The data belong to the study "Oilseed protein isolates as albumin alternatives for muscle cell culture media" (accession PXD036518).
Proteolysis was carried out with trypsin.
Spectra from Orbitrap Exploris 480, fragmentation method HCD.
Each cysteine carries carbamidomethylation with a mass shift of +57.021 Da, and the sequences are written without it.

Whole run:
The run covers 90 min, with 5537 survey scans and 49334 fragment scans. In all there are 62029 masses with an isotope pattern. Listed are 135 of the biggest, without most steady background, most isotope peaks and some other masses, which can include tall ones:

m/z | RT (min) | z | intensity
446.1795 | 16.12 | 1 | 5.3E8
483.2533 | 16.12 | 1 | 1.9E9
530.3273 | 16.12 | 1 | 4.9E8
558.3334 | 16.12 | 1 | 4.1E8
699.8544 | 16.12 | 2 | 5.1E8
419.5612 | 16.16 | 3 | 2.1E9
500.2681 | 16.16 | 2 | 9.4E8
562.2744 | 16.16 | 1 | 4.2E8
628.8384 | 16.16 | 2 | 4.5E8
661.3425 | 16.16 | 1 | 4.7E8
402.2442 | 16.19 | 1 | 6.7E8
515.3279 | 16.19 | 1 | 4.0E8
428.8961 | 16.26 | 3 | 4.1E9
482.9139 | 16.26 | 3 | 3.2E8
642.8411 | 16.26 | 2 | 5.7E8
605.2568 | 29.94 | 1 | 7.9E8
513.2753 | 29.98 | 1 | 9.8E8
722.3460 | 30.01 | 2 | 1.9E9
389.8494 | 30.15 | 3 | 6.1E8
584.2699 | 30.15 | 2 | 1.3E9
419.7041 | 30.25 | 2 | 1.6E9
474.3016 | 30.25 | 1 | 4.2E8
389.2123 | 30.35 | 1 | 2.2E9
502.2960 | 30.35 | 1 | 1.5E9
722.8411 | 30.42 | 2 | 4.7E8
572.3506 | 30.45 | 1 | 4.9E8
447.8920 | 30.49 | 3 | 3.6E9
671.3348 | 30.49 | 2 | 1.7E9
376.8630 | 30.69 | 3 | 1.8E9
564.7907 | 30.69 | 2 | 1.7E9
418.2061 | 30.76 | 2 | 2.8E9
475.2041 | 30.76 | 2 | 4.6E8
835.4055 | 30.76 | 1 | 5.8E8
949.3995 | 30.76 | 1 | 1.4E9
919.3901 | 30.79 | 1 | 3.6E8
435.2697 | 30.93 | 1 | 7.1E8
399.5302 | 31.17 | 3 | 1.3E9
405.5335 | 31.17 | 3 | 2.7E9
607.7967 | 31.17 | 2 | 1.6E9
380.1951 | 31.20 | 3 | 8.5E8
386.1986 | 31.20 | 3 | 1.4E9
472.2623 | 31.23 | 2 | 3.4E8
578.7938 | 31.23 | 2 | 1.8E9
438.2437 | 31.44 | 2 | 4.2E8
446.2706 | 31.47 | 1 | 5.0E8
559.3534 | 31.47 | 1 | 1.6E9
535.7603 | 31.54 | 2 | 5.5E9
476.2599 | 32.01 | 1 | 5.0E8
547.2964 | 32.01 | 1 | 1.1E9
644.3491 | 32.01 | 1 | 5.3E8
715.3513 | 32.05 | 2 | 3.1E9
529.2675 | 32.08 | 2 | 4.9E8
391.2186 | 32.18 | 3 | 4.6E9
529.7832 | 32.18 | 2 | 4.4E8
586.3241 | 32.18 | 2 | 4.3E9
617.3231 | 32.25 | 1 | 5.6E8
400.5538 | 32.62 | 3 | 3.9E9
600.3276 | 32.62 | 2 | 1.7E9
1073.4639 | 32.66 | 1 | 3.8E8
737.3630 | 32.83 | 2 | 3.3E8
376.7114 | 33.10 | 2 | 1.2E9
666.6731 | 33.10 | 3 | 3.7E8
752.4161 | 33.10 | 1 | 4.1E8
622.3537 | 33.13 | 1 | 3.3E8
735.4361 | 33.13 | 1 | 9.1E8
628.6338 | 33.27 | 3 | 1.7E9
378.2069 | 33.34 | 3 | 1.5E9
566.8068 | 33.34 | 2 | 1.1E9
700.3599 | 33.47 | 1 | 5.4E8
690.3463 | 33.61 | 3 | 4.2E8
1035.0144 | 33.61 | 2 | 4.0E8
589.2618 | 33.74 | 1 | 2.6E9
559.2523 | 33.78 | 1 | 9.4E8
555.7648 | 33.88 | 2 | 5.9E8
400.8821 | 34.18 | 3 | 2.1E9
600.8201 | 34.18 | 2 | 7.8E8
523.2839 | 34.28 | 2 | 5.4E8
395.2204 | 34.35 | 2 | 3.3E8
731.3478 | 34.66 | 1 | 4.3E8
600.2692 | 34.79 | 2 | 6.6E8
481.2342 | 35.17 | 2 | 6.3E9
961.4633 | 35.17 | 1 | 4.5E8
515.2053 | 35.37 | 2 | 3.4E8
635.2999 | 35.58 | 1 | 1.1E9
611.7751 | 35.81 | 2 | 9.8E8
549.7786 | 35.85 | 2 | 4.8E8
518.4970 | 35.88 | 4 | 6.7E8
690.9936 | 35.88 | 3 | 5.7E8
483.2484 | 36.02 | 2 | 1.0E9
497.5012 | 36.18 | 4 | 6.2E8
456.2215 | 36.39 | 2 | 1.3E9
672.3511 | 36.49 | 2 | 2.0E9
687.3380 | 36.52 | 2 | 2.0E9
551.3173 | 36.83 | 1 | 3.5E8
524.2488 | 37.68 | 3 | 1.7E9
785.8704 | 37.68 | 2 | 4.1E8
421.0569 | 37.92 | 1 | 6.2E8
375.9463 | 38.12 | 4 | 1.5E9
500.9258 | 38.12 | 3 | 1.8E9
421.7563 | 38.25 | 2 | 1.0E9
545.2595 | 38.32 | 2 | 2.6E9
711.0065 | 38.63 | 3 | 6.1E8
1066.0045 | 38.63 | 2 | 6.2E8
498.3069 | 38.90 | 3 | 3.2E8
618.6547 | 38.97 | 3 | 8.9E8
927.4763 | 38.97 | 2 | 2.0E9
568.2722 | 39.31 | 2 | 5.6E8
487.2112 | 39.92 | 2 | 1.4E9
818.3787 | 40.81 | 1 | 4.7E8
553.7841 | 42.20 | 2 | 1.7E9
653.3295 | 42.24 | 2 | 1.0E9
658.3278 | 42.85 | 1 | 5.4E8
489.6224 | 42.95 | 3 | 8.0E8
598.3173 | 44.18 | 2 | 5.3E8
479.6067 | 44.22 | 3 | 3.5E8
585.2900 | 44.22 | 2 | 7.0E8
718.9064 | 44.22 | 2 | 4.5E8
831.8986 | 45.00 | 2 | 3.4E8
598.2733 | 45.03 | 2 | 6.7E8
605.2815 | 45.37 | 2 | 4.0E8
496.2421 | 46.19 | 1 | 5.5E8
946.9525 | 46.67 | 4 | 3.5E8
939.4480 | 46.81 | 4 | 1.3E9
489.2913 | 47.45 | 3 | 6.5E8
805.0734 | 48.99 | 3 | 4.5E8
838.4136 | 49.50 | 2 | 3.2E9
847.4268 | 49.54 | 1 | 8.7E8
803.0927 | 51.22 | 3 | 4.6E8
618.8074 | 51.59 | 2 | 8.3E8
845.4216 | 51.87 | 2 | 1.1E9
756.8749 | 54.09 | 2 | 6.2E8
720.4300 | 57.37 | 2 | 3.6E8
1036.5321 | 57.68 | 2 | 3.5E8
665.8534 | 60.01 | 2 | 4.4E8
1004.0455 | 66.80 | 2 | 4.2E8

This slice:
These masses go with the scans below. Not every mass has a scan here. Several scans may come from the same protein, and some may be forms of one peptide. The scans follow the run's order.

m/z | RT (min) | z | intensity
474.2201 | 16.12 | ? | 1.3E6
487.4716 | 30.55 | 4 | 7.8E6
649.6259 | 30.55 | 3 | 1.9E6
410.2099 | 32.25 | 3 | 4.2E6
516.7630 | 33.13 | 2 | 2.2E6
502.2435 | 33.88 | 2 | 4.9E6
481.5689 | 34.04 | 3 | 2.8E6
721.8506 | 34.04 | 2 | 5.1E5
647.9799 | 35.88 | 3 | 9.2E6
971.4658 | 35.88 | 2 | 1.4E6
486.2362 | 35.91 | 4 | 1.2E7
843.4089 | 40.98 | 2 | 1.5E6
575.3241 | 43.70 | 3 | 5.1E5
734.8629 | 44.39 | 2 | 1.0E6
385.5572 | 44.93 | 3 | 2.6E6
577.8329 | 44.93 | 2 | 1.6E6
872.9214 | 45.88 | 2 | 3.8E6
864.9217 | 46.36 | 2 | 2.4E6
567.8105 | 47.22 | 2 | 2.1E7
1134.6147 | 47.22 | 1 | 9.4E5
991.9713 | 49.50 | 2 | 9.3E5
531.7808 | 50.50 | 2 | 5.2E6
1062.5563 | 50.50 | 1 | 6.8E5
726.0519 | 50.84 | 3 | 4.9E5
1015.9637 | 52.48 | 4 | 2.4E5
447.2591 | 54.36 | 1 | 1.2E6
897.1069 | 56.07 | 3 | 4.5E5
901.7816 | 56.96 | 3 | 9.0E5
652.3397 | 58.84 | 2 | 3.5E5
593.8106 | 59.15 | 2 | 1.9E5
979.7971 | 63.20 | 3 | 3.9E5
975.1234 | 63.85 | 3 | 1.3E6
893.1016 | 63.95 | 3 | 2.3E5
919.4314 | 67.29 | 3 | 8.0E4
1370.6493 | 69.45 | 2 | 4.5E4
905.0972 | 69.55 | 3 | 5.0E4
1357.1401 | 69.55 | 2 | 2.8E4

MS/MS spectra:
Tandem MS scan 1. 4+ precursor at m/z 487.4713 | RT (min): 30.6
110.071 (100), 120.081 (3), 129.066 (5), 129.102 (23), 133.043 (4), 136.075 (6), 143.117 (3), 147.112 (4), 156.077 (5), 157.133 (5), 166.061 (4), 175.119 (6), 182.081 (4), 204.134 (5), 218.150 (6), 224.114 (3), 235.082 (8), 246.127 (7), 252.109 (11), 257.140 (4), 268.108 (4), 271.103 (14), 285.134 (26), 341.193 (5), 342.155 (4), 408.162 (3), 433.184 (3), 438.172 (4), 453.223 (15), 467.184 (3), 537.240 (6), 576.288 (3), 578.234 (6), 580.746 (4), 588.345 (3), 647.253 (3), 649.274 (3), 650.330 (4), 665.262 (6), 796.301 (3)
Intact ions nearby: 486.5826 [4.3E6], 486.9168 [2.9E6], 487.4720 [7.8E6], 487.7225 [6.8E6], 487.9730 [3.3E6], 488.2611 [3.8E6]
Candidates:
1. NHEGVLHLNHMEQHHD	secure
Ion assignments:
110.071 → imm(H)
224.114 → a2
235.082 → b2-NH3
252.109 → b2
271.103 → y2
408.162 → y3
433.184 → y10 3+
438.172 → b4
467.184 → y7 2+
537.240 → b5
576.288 → b10 2+
580.746 → y9 2+
647.253 → y5-H2O
649.274 → y10 2+
650.330 → b6
665.262 → y5
796.301 → y6

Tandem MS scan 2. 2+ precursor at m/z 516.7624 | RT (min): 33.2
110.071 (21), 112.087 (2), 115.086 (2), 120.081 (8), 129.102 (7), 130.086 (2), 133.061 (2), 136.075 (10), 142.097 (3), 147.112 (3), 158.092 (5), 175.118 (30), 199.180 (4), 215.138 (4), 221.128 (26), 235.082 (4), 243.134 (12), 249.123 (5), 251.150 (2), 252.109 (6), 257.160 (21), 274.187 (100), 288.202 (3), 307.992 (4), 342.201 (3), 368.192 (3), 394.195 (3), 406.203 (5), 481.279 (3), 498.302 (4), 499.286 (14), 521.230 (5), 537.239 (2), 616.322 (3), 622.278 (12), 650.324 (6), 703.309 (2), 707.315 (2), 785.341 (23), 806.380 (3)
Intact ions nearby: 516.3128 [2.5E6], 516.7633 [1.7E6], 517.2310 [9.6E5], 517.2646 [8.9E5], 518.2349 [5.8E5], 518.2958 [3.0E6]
Compared with scan 1, the neutral mass is about 914.35 Da lighter. Shared peaks include scan 1's b2, b5 and b6.
Candidates:
1. NHEGVLHLN	favoured
Ion assignments:
110.071 → imm(H)
133.061 → y1
235.082 → b2-NH3
252.109 → b2
394.195 → b7 2+
537.239 → b5
650.324 → b6

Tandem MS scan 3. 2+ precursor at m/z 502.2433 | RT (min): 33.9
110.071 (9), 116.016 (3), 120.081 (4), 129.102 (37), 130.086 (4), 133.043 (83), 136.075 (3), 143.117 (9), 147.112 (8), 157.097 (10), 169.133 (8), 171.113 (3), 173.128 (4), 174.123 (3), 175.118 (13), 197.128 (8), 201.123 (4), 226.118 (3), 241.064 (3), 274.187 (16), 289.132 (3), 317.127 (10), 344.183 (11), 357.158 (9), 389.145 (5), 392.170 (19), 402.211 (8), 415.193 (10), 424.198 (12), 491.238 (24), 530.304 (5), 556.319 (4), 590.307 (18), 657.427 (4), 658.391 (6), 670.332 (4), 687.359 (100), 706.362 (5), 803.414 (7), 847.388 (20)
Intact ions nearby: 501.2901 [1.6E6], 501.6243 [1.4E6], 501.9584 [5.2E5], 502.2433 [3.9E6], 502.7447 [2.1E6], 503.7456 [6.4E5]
Candidates:
1. GVCPVVGCR	secure
Ion assignments:
129.102 → a2
133.043 → imm(C(cam))
157.097 → b2
169.133 → int PV-CO
175.118 → y1
197.128 → int PV
289.132 → a3
317.127 → b3
344.183 → y6 2+
357.158 → int VCP
392.170 → y3
424.198 → y7 2+
491.238 → y4
590.307 → y5
670.332 → y6-NH3
687.359 → y6
847.388 → y7

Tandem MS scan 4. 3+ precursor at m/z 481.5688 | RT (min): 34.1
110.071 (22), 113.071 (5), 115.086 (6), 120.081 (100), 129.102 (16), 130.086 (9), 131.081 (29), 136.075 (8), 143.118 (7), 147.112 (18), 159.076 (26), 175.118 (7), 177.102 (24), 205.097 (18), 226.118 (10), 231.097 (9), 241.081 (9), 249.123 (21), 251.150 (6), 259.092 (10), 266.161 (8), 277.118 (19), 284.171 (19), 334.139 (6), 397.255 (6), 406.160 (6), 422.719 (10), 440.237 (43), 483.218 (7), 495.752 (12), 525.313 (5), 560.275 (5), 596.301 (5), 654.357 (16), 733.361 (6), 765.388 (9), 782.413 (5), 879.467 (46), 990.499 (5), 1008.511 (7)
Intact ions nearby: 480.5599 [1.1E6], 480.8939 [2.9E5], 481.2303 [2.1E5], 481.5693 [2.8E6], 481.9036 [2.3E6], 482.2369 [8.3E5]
Candidates:
1. TGFEEPQEQIHK	secure
Ion assignments:
110.071 → imm(H)
120.081 → imm(F)
129.102 → y1-H2O
130.086 → y1-NH3
131.081 → a2
147.112 → y1
159.076 → b2
177.102 → int GF-CO
205.097 → int GF
226.118 → int PQ
231.097 → int EE-CO
241.081 → int EE-H2O
249.123 → int FE-CO
251.150 → int IH
259.092 → int EE
266.161 → y2-H2O
277.118 → int FE
284.171 → y2
334.139 → int GFE
397.255 → y3
406.160 → int FEE
440.237 → y7 2+
483.218 → int PQEQ
495.752 → y8-H2O 2+
525.313 → y4
560.275 → y9-H2O 2+
596.301 → int PQEQI
654.357 → y5
733.361 → int PQEQIH
765.388 → y6-NH3
782.413 → y6
879.467 → y7
990.499 → y8-H2O
1008.511 → y8

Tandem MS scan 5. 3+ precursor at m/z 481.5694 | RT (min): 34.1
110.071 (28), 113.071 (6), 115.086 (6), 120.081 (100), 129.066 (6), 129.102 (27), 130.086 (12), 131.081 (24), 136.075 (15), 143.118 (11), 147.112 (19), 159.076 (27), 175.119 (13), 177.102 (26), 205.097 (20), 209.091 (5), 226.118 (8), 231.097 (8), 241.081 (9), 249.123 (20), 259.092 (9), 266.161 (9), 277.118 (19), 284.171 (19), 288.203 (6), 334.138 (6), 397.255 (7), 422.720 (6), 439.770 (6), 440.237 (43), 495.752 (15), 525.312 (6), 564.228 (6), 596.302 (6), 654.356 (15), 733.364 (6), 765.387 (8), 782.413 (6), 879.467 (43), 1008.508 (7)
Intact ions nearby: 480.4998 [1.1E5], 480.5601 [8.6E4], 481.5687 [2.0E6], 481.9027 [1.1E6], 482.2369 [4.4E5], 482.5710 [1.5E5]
Same precursor as scan 4 and at about the same time. Shared peaks include that scan's y2, y3, y4, y5, y6, y7, y7 2+ and y8.
Candidates:
1. TGFEEPQEQIHK	secure
Ion assignments:
110.071 → imm(H)
120.081 → imm(F)
129.102 → y1-H2O
130.086 → y1-NH3
131.081 → a2
147.112 → y1
159.076 → b2
177.102 → int GF-CO
205.097 → int GF
226.118 → int PQ
231.097 → int EE-CO
241.081 → int EE-H2O
249.123 → int FE-CO
259.092 → int EE
266.161 → y2-H2O
277.118 → int FE
284.171 → y2
334.138 → int GFE
397.255 → y3
440.237 → y7 2+
495.752 → y8-H2O 2+
525.312 → y4
564.228 → b5
596.302 → int PQEQI
654.356 → y5
733.364 → int PQEQIH
765.387 → y6-NH3
782.413 → y6
879.467 → y7
1008.508 → y8

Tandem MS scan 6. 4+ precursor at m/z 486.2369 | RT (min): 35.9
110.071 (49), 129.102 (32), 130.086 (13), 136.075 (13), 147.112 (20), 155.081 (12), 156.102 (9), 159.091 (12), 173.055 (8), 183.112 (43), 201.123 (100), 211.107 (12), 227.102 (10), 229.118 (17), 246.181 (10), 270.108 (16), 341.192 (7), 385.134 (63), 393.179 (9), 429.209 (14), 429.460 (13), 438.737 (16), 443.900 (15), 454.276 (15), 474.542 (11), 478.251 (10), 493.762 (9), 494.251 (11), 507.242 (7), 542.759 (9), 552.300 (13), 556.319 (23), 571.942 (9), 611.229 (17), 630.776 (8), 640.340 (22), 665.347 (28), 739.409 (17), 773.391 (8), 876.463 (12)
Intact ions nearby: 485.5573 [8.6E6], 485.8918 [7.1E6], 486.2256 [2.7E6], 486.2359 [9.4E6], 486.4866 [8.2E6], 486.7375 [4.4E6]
Candidates:
1. EVPGDDPEVQHVADHAVK	secure
Ion assignments:
110.071 → imm(H)
129.102 → y1-H2O
130.086 → y1-NH3
147.112 → y1
155.081 → int PG
173.055 → int GD
201.123 → a2
211.107 → b2-H2O
227.102 → int PE
229.118 → b2
246.181 → y2
270.108 → int PGD
385.134 → int PGDD
429.209 → y16 4+
429.460 → y16 4+ iso1
438.737 → y8 2+
443.900 → y12 3+
454.276 → y4
493.762 → y9-H2O 2+
494.251 → y9-NH3 2+
552.300 → y10 2+
571.942 → y16 3+
611.229 → int PGDDPE
640.340 → y6
665.347 → y12 2+
739.409 → y7
876.463 → y8

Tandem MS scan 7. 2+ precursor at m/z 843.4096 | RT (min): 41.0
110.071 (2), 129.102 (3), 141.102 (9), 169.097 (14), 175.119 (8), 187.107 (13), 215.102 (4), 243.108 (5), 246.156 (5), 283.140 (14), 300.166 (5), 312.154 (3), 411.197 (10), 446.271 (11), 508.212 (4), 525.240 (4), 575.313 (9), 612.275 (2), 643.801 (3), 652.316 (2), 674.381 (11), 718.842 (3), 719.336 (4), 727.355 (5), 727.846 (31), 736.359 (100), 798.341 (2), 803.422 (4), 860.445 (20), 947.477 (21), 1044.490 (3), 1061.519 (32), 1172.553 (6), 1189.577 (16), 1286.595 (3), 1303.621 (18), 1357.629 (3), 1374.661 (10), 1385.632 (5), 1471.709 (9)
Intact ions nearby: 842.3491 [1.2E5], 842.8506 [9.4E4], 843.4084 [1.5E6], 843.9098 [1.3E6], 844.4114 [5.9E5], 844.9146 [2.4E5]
Candidates:
1. DVPANQNSGEVESLAR	secure
Ion assignments:
141.102 → int PA-CO
169.097 → int PA
175.119 → y1
187.107 → a2
215.102 → b2
243.108 → int NQ
246.156 → y2
283.140 → int PAN
312.154 → b3
411.197 → int PANQ
446.271 → y4
525.240 → int PANQN
575.313 → y5
612.275 → int PANQNS
643.801 → y12-NH3 2+
652.316 → y12 2+
674.381 → y6
727.355 → y14-H2O 2+
727.846 → y14-NH3 2+
736.359 → y14 2+
803.422 → y7
860.445 → y8
947.477 → y9
1044.490 → y10-NH3
1061.519 → y10
1172.553 → y11-NH3
1189.577 → y11
1286.595 → y12-NH3
1303.621 → y12
1357.629 → y13-NH3
1374.661 → y13
1471.709 → y14

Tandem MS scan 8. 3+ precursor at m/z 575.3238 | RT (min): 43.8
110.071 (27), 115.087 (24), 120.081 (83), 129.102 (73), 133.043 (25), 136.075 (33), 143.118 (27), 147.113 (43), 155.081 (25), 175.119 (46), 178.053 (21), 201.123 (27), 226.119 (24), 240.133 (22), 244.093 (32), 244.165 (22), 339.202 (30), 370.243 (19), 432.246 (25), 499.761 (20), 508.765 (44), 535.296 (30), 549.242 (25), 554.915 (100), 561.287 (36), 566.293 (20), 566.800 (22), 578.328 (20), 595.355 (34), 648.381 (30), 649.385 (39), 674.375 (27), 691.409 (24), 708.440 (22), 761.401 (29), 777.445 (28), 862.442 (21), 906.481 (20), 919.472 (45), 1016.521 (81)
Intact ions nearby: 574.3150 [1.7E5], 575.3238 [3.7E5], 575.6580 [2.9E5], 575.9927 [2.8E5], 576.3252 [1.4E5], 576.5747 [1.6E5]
Candidates:
1. QKLPQLPGTSIEGVEK	secure
Ion assignments:
120.081 → b2-H2O 2+
129.102 → y1-H2O
147.113 → y1
155.081 → int PG
201.123 → int SI
226.119 → int PQ
240.133 → b2-NH3
339.202 → int LPQ
370.243 → b3
432.246 → y4
499.761 → y10-H2O 2+
508.765 → y10 2+
561.287 → y5
578.328 → b5-NH3
595.355 → b5
674.375 → y6
691.409 → b6-NH3
708.440 → b6
761.401 → y7
862.442 → y8
919.472 → y9
1016.521 → y10

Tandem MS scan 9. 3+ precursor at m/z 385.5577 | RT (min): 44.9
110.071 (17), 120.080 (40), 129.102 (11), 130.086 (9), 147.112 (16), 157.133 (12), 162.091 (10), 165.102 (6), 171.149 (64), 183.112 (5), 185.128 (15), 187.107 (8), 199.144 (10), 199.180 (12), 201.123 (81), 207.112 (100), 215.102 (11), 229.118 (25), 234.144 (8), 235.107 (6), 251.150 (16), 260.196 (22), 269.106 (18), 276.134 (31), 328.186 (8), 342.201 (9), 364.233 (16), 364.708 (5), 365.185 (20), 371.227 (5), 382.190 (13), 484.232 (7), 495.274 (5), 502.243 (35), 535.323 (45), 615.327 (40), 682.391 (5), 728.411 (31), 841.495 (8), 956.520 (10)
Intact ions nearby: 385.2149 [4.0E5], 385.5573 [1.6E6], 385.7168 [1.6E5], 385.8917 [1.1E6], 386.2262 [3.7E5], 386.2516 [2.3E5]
Candidates:
1. VVDLIIHMSK	secure
Ion assignments:
110.071 → imm(H)
129.102 → y1-H2O
130.086 → y1-NH3
147.112 → y1
171.149 → a2
199.144 → b2
234.144 → y2
328.186 → int VDL
342.201 → int DLI
364.233 → int IIH
364.708 → y6 2+
365.185 → y3
382.190 → int IHM
484.232 → y4-H2O
495.274 → int IIHM
502.243 → y4
615.327 → y5
728.411 → y6
841.495 → y7
956.520 → y8

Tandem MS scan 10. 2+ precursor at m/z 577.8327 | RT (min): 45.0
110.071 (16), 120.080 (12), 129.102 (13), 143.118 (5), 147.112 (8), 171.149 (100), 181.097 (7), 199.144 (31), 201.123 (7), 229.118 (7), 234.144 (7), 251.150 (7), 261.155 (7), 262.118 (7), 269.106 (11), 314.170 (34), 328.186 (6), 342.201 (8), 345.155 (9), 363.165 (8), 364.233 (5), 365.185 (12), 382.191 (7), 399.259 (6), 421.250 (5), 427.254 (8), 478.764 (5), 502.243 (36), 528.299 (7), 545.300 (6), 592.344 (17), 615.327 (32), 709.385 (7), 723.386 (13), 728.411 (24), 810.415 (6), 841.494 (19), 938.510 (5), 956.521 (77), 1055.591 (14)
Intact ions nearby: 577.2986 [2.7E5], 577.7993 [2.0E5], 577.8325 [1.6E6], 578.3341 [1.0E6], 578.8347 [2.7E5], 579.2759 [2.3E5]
The same neutral mass as scan 9, at another charge and at about the same time. The peaks in common include that scan's y1, y2, y3, y4, y5, y6, y7 and y8.
Candidates:
1. VVDLIIHMSK	secure
Ion assignments:
110.071 → imm(H)
129.102 → y1-H2O
147.112 → y1
171.149 → a2
199.144 → b2
201.123 → int DL-CO
229.118 → int DL
234.144 → y2
251.150 → int IH
269.106 → int HM
314.170 → b3
328.186 → int VDL
342.201 → int DLI
364.233 → int IIH
365.185 → y3
382.191 → int IHM
399.259 → a4
421.250 → y7 2+
427.254 → b4
478.764 → y8 2+
502.243 → y4
528.299 → y9 2+
615.327 → y5
728.411 → y6
841.494 → y7
938.510 → y8-H2O
956.521 → y8
1055.591 → y9

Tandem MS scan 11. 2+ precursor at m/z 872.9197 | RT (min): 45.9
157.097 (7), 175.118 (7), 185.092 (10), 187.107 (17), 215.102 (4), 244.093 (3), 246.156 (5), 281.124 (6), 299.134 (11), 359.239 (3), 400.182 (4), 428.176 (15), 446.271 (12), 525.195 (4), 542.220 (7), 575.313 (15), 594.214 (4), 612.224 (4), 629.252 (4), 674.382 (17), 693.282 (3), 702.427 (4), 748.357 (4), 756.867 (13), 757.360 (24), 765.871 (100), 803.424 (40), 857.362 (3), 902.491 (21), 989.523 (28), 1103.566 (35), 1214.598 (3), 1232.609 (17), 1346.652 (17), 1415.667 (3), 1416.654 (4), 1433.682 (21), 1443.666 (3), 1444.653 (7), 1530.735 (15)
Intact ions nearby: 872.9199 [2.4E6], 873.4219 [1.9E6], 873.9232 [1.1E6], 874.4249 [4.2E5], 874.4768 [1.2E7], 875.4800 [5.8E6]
Candidates:
1. DVPSNENSVEVESLAR	secure
Ion assignments:
157.097 → int PS-CO
175.118 → y1
185.092 → int PS
187.107 → a2
215.102 → b2
244.093 → int NE
246.156 → y2
281.124 → int PSN-H2O
299.134 → int PSN
359.239 → y3
428.176 → int PSNE
446.271 → y4
542.220 → int PSNEN
575.313 → y5
629.252 → int PSNENS
674.382 → y6
756.867 → y14-H2O 2+
757.360 → y14-NH3 2+
765.871 → y14 2+
803.424 → y7
902.491 → y8
989.523 → y9
1103.566 → y10
1214.598 → y11-H2O
1232.609 → y11
1346.652 → y12
1415.667 → y13-H2O
1416.654 → y13-NH3
1433.682 → y13
1530.735 → y14

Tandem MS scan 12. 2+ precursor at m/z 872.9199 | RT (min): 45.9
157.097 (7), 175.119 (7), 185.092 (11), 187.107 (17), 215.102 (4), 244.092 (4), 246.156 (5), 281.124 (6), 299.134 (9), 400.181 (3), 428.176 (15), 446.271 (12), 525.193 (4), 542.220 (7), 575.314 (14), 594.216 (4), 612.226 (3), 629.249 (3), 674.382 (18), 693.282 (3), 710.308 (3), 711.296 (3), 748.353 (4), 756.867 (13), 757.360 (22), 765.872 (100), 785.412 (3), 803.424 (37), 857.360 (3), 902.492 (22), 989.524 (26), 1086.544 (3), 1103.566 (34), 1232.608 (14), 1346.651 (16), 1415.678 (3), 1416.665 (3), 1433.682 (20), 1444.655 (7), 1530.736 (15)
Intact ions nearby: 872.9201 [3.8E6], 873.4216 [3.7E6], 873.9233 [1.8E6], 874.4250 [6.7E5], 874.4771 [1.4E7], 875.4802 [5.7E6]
The same precursor as scan 11 and at about the same time. Shared peaks include scan 11's y8, y9, y10, y11, y12, y13, y14 and y14 2+.
Candidates:
1. DVPSNENSVEVESLAR	secure
Ion assignments:
157.097 → int PS-CO
175.119 → y1
185.092 → int PS
187.107 → a2
215.102 → b2
244.092 → int NE
246.156 → y2
281.124 → int PSN-H2O
299.134 → int PSN
428.176 → int PSNE
446.271 → y4
542.220 → int PSNEN
575.314 → y5
629.249 → int PSNENS
674.382 → y6
756.867 → y14-H2O 2+
757.360 → y14-NH3 2+
765.872 → y14 2+
785.412 → y7-H2O
803.424 → y7
902.492 → y8
989.524 → y9
1086.544 → y10-NH3
1103.566 → y10
1232.608 → y11
1346.651 → y12
1415.678 → y13-H2O
1416.665 → y13-NH3
1433.682 → y13
1530.736 → y14

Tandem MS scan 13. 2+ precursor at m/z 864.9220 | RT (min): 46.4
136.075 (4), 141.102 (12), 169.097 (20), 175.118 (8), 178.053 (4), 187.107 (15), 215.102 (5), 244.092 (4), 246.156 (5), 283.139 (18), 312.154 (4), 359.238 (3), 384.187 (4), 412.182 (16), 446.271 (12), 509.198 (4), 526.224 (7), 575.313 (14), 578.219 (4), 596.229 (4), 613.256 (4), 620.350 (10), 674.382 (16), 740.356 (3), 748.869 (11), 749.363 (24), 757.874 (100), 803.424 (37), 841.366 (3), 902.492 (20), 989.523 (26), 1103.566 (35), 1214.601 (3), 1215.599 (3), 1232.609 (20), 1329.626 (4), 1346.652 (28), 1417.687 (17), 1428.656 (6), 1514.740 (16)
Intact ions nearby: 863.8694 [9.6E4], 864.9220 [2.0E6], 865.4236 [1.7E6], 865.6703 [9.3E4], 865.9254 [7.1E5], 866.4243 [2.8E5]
Candidates:
1. DVPANENSVEVESLAR	secure
Ion assignments:
141.102 → int PA-CO
169.097 → int PA
175.118 → y1
187.107 → a2
215.102 → b2
244.092 → int NE
246.156 → y2
283.139 → int PAN
312.154 → b3
359.238 → y3
412.182 → int PANE
446.271 → y4
526.224 → int PANEN
575.313 → y5
613.256 → int PANENS
674.382 → y6
748.869 → y14-H2O 2+
749.363 → y14-NH3 2+
757.874 → y14 2+
803.424 → y7
902.492 → y8
989.523 → y9
1103.566 → y10
1214.601 → y11-H2O
1215.599 → y11-H2O iso1
1232.609 → y11
1329.626 → y12-NH3
1346.652 → y12
1417.687 → y13
1514.740 → y14

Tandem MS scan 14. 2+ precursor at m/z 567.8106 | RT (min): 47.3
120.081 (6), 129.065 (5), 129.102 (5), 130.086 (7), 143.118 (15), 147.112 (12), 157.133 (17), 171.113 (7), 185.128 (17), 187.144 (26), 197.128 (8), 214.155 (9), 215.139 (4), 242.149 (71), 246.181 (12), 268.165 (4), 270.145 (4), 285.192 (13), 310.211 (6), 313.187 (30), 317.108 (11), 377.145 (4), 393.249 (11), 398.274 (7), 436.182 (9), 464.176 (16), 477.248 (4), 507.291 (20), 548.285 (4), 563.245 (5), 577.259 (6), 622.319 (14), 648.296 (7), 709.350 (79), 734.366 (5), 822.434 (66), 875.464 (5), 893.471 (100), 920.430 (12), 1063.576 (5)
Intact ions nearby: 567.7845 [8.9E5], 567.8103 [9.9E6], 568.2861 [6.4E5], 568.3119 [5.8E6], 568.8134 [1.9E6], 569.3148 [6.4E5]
Candidates:
1. AGIALSDNFVK	secure
Ion assignments:
120.081 → imm(F)
129.065 → b2
129.102 → y1-H2O
130.086 → y1-NH3
143.118 → int GI-CO
147.112 → y1
157.133 → int IA-CO
171.113 → int GI
185.128 → int IA
214.155 → a3
242.149 → b3
246.181 → y2
285.192 → a4
313.187 → b4
317.108 → int SDN
377.145 → int DNF
393.249 → y3
464.176 → int SDNF
507.291 → y4
622.319 → y5
709.350 → y6
822.434 → y7
875.464 → y8-H2O
893.471 → y8
1063.576 → y10
Likely interfering peptide: TLGEWAGLCK [z=2] - b2 215.139, y4 477.248, y5 548.285, y6 734.366, y8 920.430

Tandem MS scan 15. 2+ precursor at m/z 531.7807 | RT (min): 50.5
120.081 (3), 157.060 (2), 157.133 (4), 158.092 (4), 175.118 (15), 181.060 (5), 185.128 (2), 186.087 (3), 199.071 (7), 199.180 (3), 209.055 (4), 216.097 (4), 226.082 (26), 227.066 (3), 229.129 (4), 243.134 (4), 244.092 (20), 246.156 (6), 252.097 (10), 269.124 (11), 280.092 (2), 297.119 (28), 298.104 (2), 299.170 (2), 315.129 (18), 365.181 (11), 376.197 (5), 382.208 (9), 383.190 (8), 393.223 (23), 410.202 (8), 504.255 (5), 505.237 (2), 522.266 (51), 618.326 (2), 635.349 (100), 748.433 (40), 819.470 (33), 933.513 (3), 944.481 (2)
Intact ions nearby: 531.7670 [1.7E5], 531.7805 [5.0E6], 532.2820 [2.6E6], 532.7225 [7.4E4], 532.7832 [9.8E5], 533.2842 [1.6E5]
Candidates:
1. ENALLEFAR	secure
Ion assignments:
120.081 → imm(F)
157.133 → int AL-CO
158.092 → y1-NH3
175.118 → y1
185.128 → int AL
186.087 → int NA
216.097 → a2
226.082 → b2-H2O
227.066 → b2-NH3
229.129 → y2-NH3
243.134 → int LE
244.092 → b2
246.156 → y2
297.119 → b3-H2O
298.104 → b3-NH3
299.170 → int NAL
315.129 → b3
376.197 → y3-NH3
393.223 → y3
410.202 → b4-H2O
504.255 → y4-H2O
505.237 → y4-NH3
522.266 → y4
618.326 → y5-NH3
635.349 → y5
748.433 → y6
819.470 → y7
933.513 → y8

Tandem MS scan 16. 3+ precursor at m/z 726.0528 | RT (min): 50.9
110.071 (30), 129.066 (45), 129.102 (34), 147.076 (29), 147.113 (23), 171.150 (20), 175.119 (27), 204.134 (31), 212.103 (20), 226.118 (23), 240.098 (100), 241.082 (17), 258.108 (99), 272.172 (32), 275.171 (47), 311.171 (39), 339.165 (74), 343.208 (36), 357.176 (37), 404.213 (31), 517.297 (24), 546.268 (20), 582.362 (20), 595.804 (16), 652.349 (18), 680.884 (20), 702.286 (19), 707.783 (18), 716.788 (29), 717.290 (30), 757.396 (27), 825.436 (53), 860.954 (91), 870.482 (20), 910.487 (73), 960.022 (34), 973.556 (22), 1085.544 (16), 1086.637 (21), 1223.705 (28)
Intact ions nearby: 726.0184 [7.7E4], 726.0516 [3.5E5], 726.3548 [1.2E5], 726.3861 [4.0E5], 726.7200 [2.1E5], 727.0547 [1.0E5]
Candidates:
1. EQVVAGTMHHLTLEIIEAGK	secure
Ion assignments:
110.071 → imm(H)
129.066 → int AG
129.102 → y1-H2O
147.113 → y1
204.134 → y2
240.098 → b2-H2O
241.082 → b2-NH3
258.108 → b2
275.171 → y3
339.165 → b3-H2O
357.176 → b3
404.213 → y4
517.297 → y5
680.884 → y12 2+
825.436 → y15 2+
860.954 → y16 2+
910.487 → y17 2+
960.022 → y18 2+
973.556 → y9
1086.637 → y10
1223.705 → y11

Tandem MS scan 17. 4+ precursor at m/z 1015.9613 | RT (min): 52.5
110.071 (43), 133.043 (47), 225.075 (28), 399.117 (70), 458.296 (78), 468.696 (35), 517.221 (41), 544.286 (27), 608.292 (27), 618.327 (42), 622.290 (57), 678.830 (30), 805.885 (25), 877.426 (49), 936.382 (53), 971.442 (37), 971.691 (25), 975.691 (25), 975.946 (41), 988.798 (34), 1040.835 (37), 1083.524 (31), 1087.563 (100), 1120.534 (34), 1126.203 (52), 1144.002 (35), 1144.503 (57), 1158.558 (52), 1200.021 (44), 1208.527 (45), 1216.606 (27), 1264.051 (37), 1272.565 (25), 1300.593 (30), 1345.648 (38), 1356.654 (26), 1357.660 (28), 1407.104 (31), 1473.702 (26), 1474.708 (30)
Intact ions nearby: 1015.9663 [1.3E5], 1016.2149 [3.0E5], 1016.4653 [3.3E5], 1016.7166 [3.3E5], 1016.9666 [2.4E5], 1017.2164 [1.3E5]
Candidates: not identified

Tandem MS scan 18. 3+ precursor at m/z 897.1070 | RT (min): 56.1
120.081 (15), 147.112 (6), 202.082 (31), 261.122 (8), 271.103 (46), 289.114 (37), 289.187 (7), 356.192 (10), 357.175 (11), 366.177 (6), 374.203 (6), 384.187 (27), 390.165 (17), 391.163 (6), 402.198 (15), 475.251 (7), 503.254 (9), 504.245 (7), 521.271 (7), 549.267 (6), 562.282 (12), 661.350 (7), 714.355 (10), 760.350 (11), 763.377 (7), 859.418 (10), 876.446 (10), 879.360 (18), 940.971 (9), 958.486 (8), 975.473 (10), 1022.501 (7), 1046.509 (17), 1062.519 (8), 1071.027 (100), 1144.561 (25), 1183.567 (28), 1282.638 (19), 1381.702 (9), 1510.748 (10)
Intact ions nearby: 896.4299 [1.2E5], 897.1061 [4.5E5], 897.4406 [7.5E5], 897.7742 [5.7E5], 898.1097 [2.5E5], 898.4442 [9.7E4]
Candidates:
1. SNSLFPYELQEVVHANAEVSGEAAK	secure
Ion assignments:
120.081 → imm(F)
147.112 → y1
202.082 → b2
261.122 → a3
271.103 → b3-H2O
289.114 → b3
289.187 → y3
357.175 → int QEV
374.203 → a4
384.187 → b4-H2O
390.165 → int PYE
402.198 → b4
475.251 → y5
521.271 → a5
549.267 → b5
562.282 → y6
661.350 → y7
760.350 → int PYELQE
876.446 → y17 2+
940.971 → y18 2+
975.473 → y10
1022.501 → y19 2+
1046.509 → y11
1062.519 → y20-NH3 2+
1071.027 → y20 2+
1144.561 → y21 2+
1183.567 → y12
1282.638 → y13
1381.702 → y14
1510.748 → y15

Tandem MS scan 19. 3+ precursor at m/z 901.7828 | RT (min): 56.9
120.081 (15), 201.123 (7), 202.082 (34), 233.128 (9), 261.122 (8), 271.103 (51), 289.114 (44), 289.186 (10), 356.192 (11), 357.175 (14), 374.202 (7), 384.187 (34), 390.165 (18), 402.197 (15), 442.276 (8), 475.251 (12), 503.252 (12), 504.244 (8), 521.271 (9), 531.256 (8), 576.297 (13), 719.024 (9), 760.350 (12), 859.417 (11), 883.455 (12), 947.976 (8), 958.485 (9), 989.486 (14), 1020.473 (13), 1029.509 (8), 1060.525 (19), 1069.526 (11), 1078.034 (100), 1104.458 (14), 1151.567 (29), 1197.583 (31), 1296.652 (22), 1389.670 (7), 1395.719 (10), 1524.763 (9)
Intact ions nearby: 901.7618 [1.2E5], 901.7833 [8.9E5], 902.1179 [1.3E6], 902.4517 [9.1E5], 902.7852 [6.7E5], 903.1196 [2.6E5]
Candidates:
1. SNSLFPYELQEVVHANAEVTGEAAK	secure
Ion assignments:
120.081 → imm(F)
201.123 → y2-NH3
202.082 → b2
261.122 → a3
271.103 → b3-H2O
289.114 → b3
289.186 → y3
357.175 → int QEV
374.202 → a4
384.187 → b4-H2O
390.165 → int PYE
402.197 → b4
475.251 → y5
503.252 → int PYEL
521.271 → int LFPY
531.256 → b5-H2O
576.297 → y6
760.350 → int PYELQE
883.455 → y17 2+
947.976 → y18 2+
989.486 → y10
1029.509 → y19 2+
1060.525 → y11
1069.526 → y20-NH3 2+
1078.034 → y20 2+
1151.567 → y21 2+
1197.583 → y12
1296.652 → y13
1389.670 → b12-H2O
1395.719 → y14
1524.763 → y15

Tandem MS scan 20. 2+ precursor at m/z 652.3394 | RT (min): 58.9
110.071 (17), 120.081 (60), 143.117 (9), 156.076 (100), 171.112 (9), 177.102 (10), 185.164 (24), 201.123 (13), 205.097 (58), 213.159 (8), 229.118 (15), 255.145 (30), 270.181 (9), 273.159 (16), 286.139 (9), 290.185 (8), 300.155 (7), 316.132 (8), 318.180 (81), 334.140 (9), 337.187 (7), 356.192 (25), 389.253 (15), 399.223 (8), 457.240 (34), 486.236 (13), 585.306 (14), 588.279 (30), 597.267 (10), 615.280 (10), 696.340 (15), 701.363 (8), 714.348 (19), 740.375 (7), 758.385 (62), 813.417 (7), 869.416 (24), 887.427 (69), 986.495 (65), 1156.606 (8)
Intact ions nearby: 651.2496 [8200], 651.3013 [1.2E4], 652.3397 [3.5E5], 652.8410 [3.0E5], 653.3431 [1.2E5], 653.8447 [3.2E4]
Candidates:
1. FGIVEGLMTTVH	secure
Ion assignments:
110.071 → imm(H)
120.081 → imm(F)
143.117 → int GI-CO
156.076 → y1
171.112 → int GI
177.102 → a2
185.164 → int IV-CO
201.123 → int TV
205.097 → b2
213.159 → int IV
229.118 → int VE
255.145 → y2
270.181 → int GIV
286.139 → int VEG
290.185 → a3
300.155 → int EGL
316.132 → int MTT-H2O
318.180 → b3
334.140 → int MTT
356.192 → y3
399.223 → int GIVE
457.240 → y4
585.306 → b6-H2O
588.279 → y5
701.363 → y6
740.375 → y7-H2O
758.385 → y7
869.416 → y8-H2O
887.427 → y8
986.495 → y9
1156.606 → y11

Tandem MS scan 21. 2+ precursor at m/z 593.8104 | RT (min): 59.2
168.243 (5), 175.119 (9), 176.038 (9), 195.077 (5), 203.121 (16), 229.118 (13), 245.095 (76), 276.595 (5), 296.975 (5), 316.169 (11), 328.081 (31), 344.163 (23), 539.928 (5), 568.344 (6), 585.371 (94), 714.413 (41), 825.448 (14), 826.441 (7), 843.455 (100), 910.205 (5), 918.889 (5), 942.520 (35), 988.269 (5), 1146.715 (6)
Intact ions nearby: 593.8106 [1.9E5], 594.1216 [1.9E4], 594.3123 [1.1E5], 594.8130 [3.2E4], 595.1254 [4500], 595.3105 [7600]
Candidates:
1. [Acetyl]-AMVEEPILSR	secure
Ion assignments:
175.119 → y1
229.118 → int VE
245.095 → b2
316.169 → a3
344.163 → b3
568.344 → y5-NH3
585.371 → y5
714.413 → y6
825.448 → y7-H2O
843.455 → y7
942.520 → y8

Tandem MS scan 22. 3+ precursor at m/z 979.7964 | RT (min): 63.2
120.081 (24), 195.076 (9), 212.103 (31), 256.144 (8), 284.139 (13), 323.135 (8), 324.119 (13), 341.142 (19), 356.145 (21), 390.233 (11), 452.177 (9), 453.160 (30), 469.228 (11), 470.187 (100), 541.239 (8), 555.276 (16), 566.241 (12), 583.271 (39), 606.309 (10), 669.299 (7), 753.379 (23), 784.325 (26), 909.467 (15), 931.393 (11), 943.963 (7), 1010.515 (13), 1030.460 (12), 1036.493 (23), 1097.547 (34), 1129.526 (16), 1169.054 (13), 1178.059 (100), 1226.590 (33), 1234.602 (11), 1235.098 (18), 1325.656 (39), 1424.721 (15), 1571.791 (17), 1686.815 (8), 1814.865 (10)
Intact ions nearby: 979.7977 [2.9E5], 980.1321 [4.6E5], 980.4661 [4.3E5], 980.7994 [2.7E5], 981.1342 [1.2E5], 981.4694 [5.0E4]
Candidates:
1. NPEEIPWGEAGADFVVESTGVFTDKDK	secure
Ion assignments:
120.081 → imm(F)
195.076 → b2-NH3
212.103 → b2
256.144 → int PW-CO
284.139 → int PW
323.135 → b3-H2O
324.119 → b3-NH3
341.142 → b3
356.145 → int PEE
390.233 → y3
452.177 → b4-H2O
453.160 → b4-NH3
469.228 → int PEEI
470.187 → b4
541.239 → int PWGEA
555.276 → a5
566.241 → b5-NH3
583.271 → b5
606.309 → y5
753.379 → y6
909.467 → y8
1010.515 → y9
1036.493 → y20 2+
1097.547 → y10
1129.526 → y21 2+
1169.054 → y22-H2O 2+
1178.059 → y22 2+
1226.590 → y11
1234.602 → y23 2+
1235.098 → y23 2+ iso1
1325.656 → y12
1424.721 → y13
1571.791 → y14
1686.815 → y15
1814.865 → y17

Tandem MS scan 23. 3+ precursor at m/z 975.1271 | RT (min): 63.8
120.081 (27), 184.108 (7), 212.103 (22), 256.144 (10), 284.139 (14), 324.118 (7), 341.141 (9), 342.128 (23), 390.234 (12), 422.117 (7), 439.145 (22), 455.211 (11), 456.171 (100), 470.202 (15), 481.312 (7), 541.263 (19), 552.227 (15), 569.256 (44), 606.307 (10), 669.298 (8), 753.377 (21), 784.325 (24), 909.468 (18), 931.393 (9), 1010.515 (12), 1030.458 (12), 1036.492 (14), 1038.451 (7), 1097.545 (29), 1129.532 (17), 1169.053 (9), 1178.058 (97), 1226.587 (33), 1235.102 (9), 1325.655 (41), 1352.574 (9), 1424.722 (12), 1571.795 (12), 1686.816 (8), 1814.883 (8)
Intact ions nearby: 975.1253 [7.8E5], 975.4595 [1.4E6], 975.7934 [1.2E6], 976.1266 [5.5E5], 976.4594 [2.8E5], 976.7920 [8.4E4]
Candidates:
1. NPEDIPWGEAGADFVVESTGVFTDKDK	secure
Ion assignments:
120.081 → imm(F)
184.108 → a2
212.103 → b2
256.144 → int PW-CO
284.139 → int PW
324.118 → b3-NH3
341.141 → b3
342.128 → int PED
390.234 → y3
439.145 → b4-NH3
455.211 → int PEDI
456.171 → b4
470.202 → int PWGE
541.263 → a5
552.227 → b5-NH3
569.256 → b5
606.307 → y5
753.377 → y6
909.468 → y8
1010.515 → y9
1036.492 → y20 2+
1038.451 → b9
1097.545 → y10
1129.532 → y21 2+
1169.053 → y22-H2O 2+
1178.058 → y22 2+
1226.587 → y11
1325.655 → y12
1352.574 → b13
1424.722 → y13
1571.795 → y14
1686.816 → y15
1814.883 → y17

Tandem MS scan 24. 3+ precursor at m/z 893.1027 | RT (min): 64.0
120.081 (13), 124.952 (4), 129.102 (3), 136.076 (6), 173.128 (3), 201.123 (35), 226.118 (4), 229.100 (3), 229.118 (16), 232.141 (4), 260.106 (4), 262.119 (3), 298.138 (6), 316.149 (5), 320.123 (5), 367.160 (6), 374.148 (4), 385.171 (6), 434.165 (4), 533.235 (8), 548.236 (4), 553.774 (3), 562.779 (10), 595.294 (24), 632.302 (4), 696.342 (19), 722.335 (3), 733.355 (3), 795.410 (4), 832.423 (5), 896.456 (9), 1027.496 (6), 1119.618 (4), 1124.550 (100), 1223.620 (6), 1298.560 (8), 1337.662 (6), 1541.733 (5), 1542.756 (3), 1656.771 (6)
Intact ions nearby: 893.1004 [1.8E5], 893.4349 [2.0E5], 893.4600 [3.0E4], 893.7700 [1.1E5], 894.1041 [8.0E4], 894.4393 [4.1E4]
Candidates:
1. DLSSYGVSLVDGFNVPMTVTPHEGR	secure
Ion assignments:
120.081 → imm(F)
136.076 → imm(Y)
201.123 → a2
229.100 → int PM
229.118 → b2
232.141 → y2
262.119 → int FN
298.138 → b3-H2O
316.149 → b3
320.123 → int DGF
385.171 → b4-H2O
434.165 → int DGFN
548.236 → b5-H2O
553.774 → y10-H2O 2+
562.779 → y10 2+
595.294 → y5
696.342 → y6
722.335 → b7
795.410 → y7
896.456 → y8
1027.496 → y9
1124.550 → y10
1223.620 → y11
1337.662 → y12
1656.771 → y15

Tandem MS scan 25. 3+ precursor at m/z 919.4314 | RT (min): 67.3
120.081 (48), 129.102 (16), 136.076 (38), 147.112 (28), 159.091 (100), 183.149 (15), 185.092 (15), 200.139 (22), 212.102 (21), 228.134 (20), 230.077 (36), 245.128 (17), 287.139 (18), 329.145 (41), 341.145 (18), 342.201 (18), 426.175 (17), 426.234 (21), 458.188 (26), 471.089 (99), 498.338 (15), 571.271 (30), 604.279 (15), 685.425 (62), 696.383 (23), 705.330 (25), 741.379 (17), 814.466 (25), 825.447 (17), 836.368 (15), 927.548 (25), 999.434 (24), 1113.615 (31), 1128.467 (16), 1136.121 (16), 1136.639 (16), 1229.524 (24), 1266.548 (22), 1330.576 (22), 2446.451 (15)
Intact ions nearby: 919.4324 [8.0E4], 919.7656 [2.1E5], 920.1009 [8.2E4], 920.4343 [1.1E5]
Candidates:
1. NDVELVAVNDPFITTEYMTYM[Oxidation]FK	secure
Ion assignments:
120.081 → imm(F)
129.102 → y1-H2O
136.076 → imm(Y)
147.112 → y1
230.077 → b2
329.145 → b3
342.201 → int VEL
458.188 → b4
571.271 → b5
604.279 → y4
705.330 → y5
741.379 → b7
836.368 → y6
999.434 → y7
1128.467 → y8
1229.524 → y9
1330.576 → y10

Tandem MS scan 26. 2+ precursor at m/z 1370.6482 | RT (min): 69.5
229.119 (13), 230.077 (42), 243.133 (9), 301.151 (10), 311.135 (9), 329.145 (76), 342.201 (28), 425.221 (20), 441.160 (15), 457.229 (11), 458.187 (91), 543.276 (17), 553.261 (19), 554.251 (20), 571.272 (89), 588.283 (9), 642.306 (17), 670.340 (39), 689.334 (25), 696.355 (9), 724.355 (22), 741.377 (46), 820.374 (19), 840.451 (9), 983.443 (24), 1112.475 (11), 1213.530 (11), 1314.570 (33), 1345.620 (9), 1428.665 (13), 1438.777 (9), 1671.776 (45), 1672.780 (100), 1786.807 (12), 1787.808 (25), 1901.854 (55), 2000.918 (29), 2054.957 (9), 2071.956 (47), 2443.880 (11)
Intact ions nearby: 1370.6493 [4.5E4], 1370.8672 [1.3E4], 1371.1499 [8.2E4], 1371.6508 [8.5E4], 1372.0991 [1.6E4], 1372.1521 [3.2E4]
Compared with scan 25, this peptide measures about 15.99 Da lighter. Recurring here: that scan's b2, b3, b4, b5 and b7. Moved by the same mass: that scan's y4 to 588.283, y5 to 689.334, y6 to 820.374, y7 to 983.443, y8 to 1112.475.
Candidates:
1. NDVELVAVNDPFITTEYMTYMFK	secure
Ion assignments:
229.119 → int VE
230.077 → b2
243.133 → int EL
301.151 → a3
311.135 → b3-H2O
329.145 → b3
342.201 → int VEL
425.221 → y3
441.160 → b4-NH3
457.229 → int DVEL
458.187 → b4
543.276 → a5
553.261 → b5-H2O
554.251 → b5-NH3
571.272 → b5
588.283 → y4
670.340 → b6
689.334 → y5
724.355 → b7-NH3
741.377 → b7
820.374 → y6
840.451 → b8
983.443 → y7
1112.475 → y8
1213.530 → y9
1314.570 → y10
1671.776 → y13
1786.807 → y14
1787.808 → y14 iso1

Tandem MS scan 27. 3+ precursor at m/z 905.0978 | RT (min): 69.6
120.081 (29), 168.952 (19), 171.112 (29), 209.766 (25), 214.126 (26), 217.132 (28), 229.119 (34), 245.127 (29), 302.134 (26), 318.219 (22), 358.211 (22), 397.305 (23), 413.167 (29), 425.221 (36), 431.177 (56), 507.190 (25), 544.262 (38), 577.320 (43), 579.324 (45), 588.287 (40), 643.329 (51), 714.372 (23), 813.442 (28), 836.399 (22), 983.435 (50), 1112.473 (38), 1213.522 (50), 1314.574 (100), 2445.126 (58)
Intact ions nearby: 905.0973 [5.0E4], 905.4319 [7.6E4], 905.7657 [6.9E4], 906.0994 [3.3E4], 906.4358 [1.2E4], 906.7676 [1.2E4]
Candidates:
1. SDVELVAVNDPFITTEYMTYMFK	secure
Ion assignments:
120.081 → imm(F)
171.112 → int VA
217.132 → int PF-CO
229.119 → int VE
245.127 → int PF
302.134 → b3
358.211 → int PFI
413.167 → b4-H2O
425.221 → y3
431.177 → b4
544.262 → b5
588.287 → y4
643.329 → b6
714.372 → b7
813.442 → b8
836.399 → y13 2+
983.435 → y7
1112.473 → y8
1213.522 → y9
1314.574 → y10

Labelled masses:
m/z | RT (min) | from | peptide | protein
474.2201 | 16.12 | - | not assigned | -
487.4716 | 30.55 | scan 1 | NHEGVLHLNHMEQHHD | Chitin-binding type-1 domain-containing protein (A0ABQ8BKE8)
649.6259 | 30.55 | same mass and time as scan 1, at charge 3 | NHEGVLHLNHMEQHHD | Chitin-binding type-1 domain-containing protein (A0ABQ8BKE8)
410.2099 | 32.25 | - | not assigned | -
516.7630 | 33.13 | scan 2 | NHEGVLHLN (uncertain) | Chitin-binding type-1 domain-containing protein (A0ABQ8BKE8), if the peptide is right
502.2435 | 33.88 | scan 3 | GVCPVVGCR | hypothetical protein (A0A816JQI5)
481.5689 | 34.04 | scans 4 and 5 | TGFEEPQEQIHK | Small ribosomal subunit protein uS10 domain-containing protein (A0ABQ8BN17)
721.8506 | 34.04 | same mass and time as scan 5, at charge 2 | TGFEEPQEQIHK | Small ribosomal subunit protein uS10 domain-containing protein (A0ABQ8BN17)
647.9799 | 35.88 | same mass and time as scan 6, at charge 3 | EVPGDDPEVQHVADHAVK | Chitin-binding type-1 domain-containing protein (A0ABQ8BKE8)
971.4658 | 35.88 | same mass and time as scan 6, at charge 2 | EVPGDDPEVQHVADHAVK | Chitin-binding type-1 domain-containing protein (A0ABQ8BKE8)
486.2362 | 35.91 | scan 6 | EVPGDDPEVQHVADHAVK | Chitin-binding type-1 domain-containing protein (A0ABQ8BKE8)
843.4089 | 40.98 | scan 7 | DVPANQNSGEVESLAR | a variant or close relative of Chitin-binding type-1 domain-containing protein (A0ABQ8BKE8)
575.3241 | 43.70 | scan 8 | QKLPQLPGTSIEGVEK | transketolase (A0A816VGK3)
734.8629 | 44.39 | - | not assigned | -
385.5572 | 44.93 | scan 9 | VVDLIIHMSK | glyceraldehyde-3-phosphate dehydrogenase (phosphorylating) (A0A817AKH6)
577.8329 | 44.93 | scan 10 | VVDLIIHMSK | glyceraldehyde-3-phosphate dehydrogenase (phosphorylating) (A0A817AKH6)
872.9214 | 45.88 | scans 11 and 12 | DVPSNENSVEVESLAR | a variant or close relative of Chitin-binding type-1 domain-containing protein (A0ABQ8BKE8)
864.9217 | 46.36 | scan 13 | DVPANENSVEVESLAR | Chitin-binding type-1 domain-containing protein (A0ABQ8BKE8)
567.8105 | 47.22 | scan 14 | AGIALSDNFVK | glyceraldehyde-3-phosphate dehydrogenase (phosphorylating) (A0A817AKH6)
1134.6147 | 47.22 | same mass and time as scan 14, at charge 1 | AGIALSDNFVK | glyceraldehyde-3-phosphate dehydrogenase (phosphorylating) (A0A817AKH6)
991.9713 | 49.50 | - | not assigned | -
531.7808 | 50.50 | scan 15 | ENALLEFAR | Chitin-binding type-1 domain-containing protein (A0ABQ8BKE8)
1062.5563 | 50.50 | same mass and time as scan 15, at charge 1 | ENALLEFAR | Chitin-binding type-1 domain-containing protein (A0ABQ8BKE8)
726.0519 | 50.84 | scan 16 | EQVVAGTMHHLTLEIIEAGK | Chitin-binding type-1 domain-containing protein (A0ABQ8BKE8)
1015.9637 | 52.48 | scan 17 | not assigned | -
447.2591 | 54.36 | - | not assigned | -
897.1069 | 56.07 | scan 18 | SNSLFPYELQEVVHANAEVSGEAAK | Chitin-binding type-1 domain-containing protein (A0ABQ8BKE8)
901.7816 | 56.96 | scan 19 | SNSLFPYELQEVVHANAEVTGEAAK | a variant or close relative of Chitin-binding type-1 domain-containing protein (A0ABQ8BKE8)
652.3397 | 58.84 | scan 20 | FGIVEGLMTTVH | glyceraldehyde-3-phosphate dehydrogenase (phosphorylating) (A0A817AKH6)
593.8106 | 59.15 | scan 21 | [Acetyl]-AMVEEPILSR | SIT4 phosphatase-associated family protein (A0ABQ7Z9H5)
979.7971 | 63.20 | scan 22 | NPEEIPWGEAGADFVVESTGVFTDKDK | glyceraldehyde-3-phosphate dehydrogenase (phosphorylating) (A0A817AKH6)
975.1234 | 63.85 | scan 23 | NPEDIPWGEAGADFVVESTGVFTDKDK | a variant or close relative of glyceraldehyde-3-phosphate dehydrogenase (phosphorylating) (A0A817AKH6)
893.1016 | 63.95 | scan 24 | DLSSYGVSLVDGFNVPMTVTPHEGR | hypothetical protein (A0A816JQI5)
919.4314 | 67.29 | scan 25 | NDVELVAVNDPFITTEYMTYM[Oxidation]FK | glyceraldehyde-3-phosphate dehydrogenase (phosphorylating) (A0A817AKH6)
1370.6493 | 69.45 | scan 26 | NDVELVAVNDPFITTEYMTYMFK | glyceraldehyde-3-phosphate dehydrogenase (phosphorylating) (A0A817AKH6)
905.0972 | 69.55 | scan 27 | SDVELVAVNDPFITTEYMTYMFK | a variant or close relative of glyceraldehyde-3-phosphate dehydrogenase (phosphorylating) (A0A817AKH6)
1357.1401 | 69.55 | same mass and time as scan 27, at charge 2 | SDVELVAVNDPFITTEYMTYMFK | a variant or close relative of glyceraldehyde-3-phosphate dehydrogenase (phosphorylating) (A0A817AKH6)

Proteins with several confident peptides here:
- Scans 1, 6, 7, 11, 12, 13, 15, 16, 18 and 19: 9 peptides of Chitin-binding type-1 domain-containing protein (HID58_044311, A0ABQ8BKE8) or of its close relatives. Scan 2 may belong here too.
- Scans 3 and 24: 2 peptides of hypothetical protein (DARMORV10_C04P57980.1, A0A816JQI5). These scans cover residues 161-194 of its 283 residues.
- Scans 9, 10, 14, 20, 22, 23, 25, 26 and 27: 7 peptides of glyceraldehyde-3-phosphate dehydrogenase (phosphorylating) (DARMORV10_A08P32290.1, A0A817AKH6) or of its close relatives.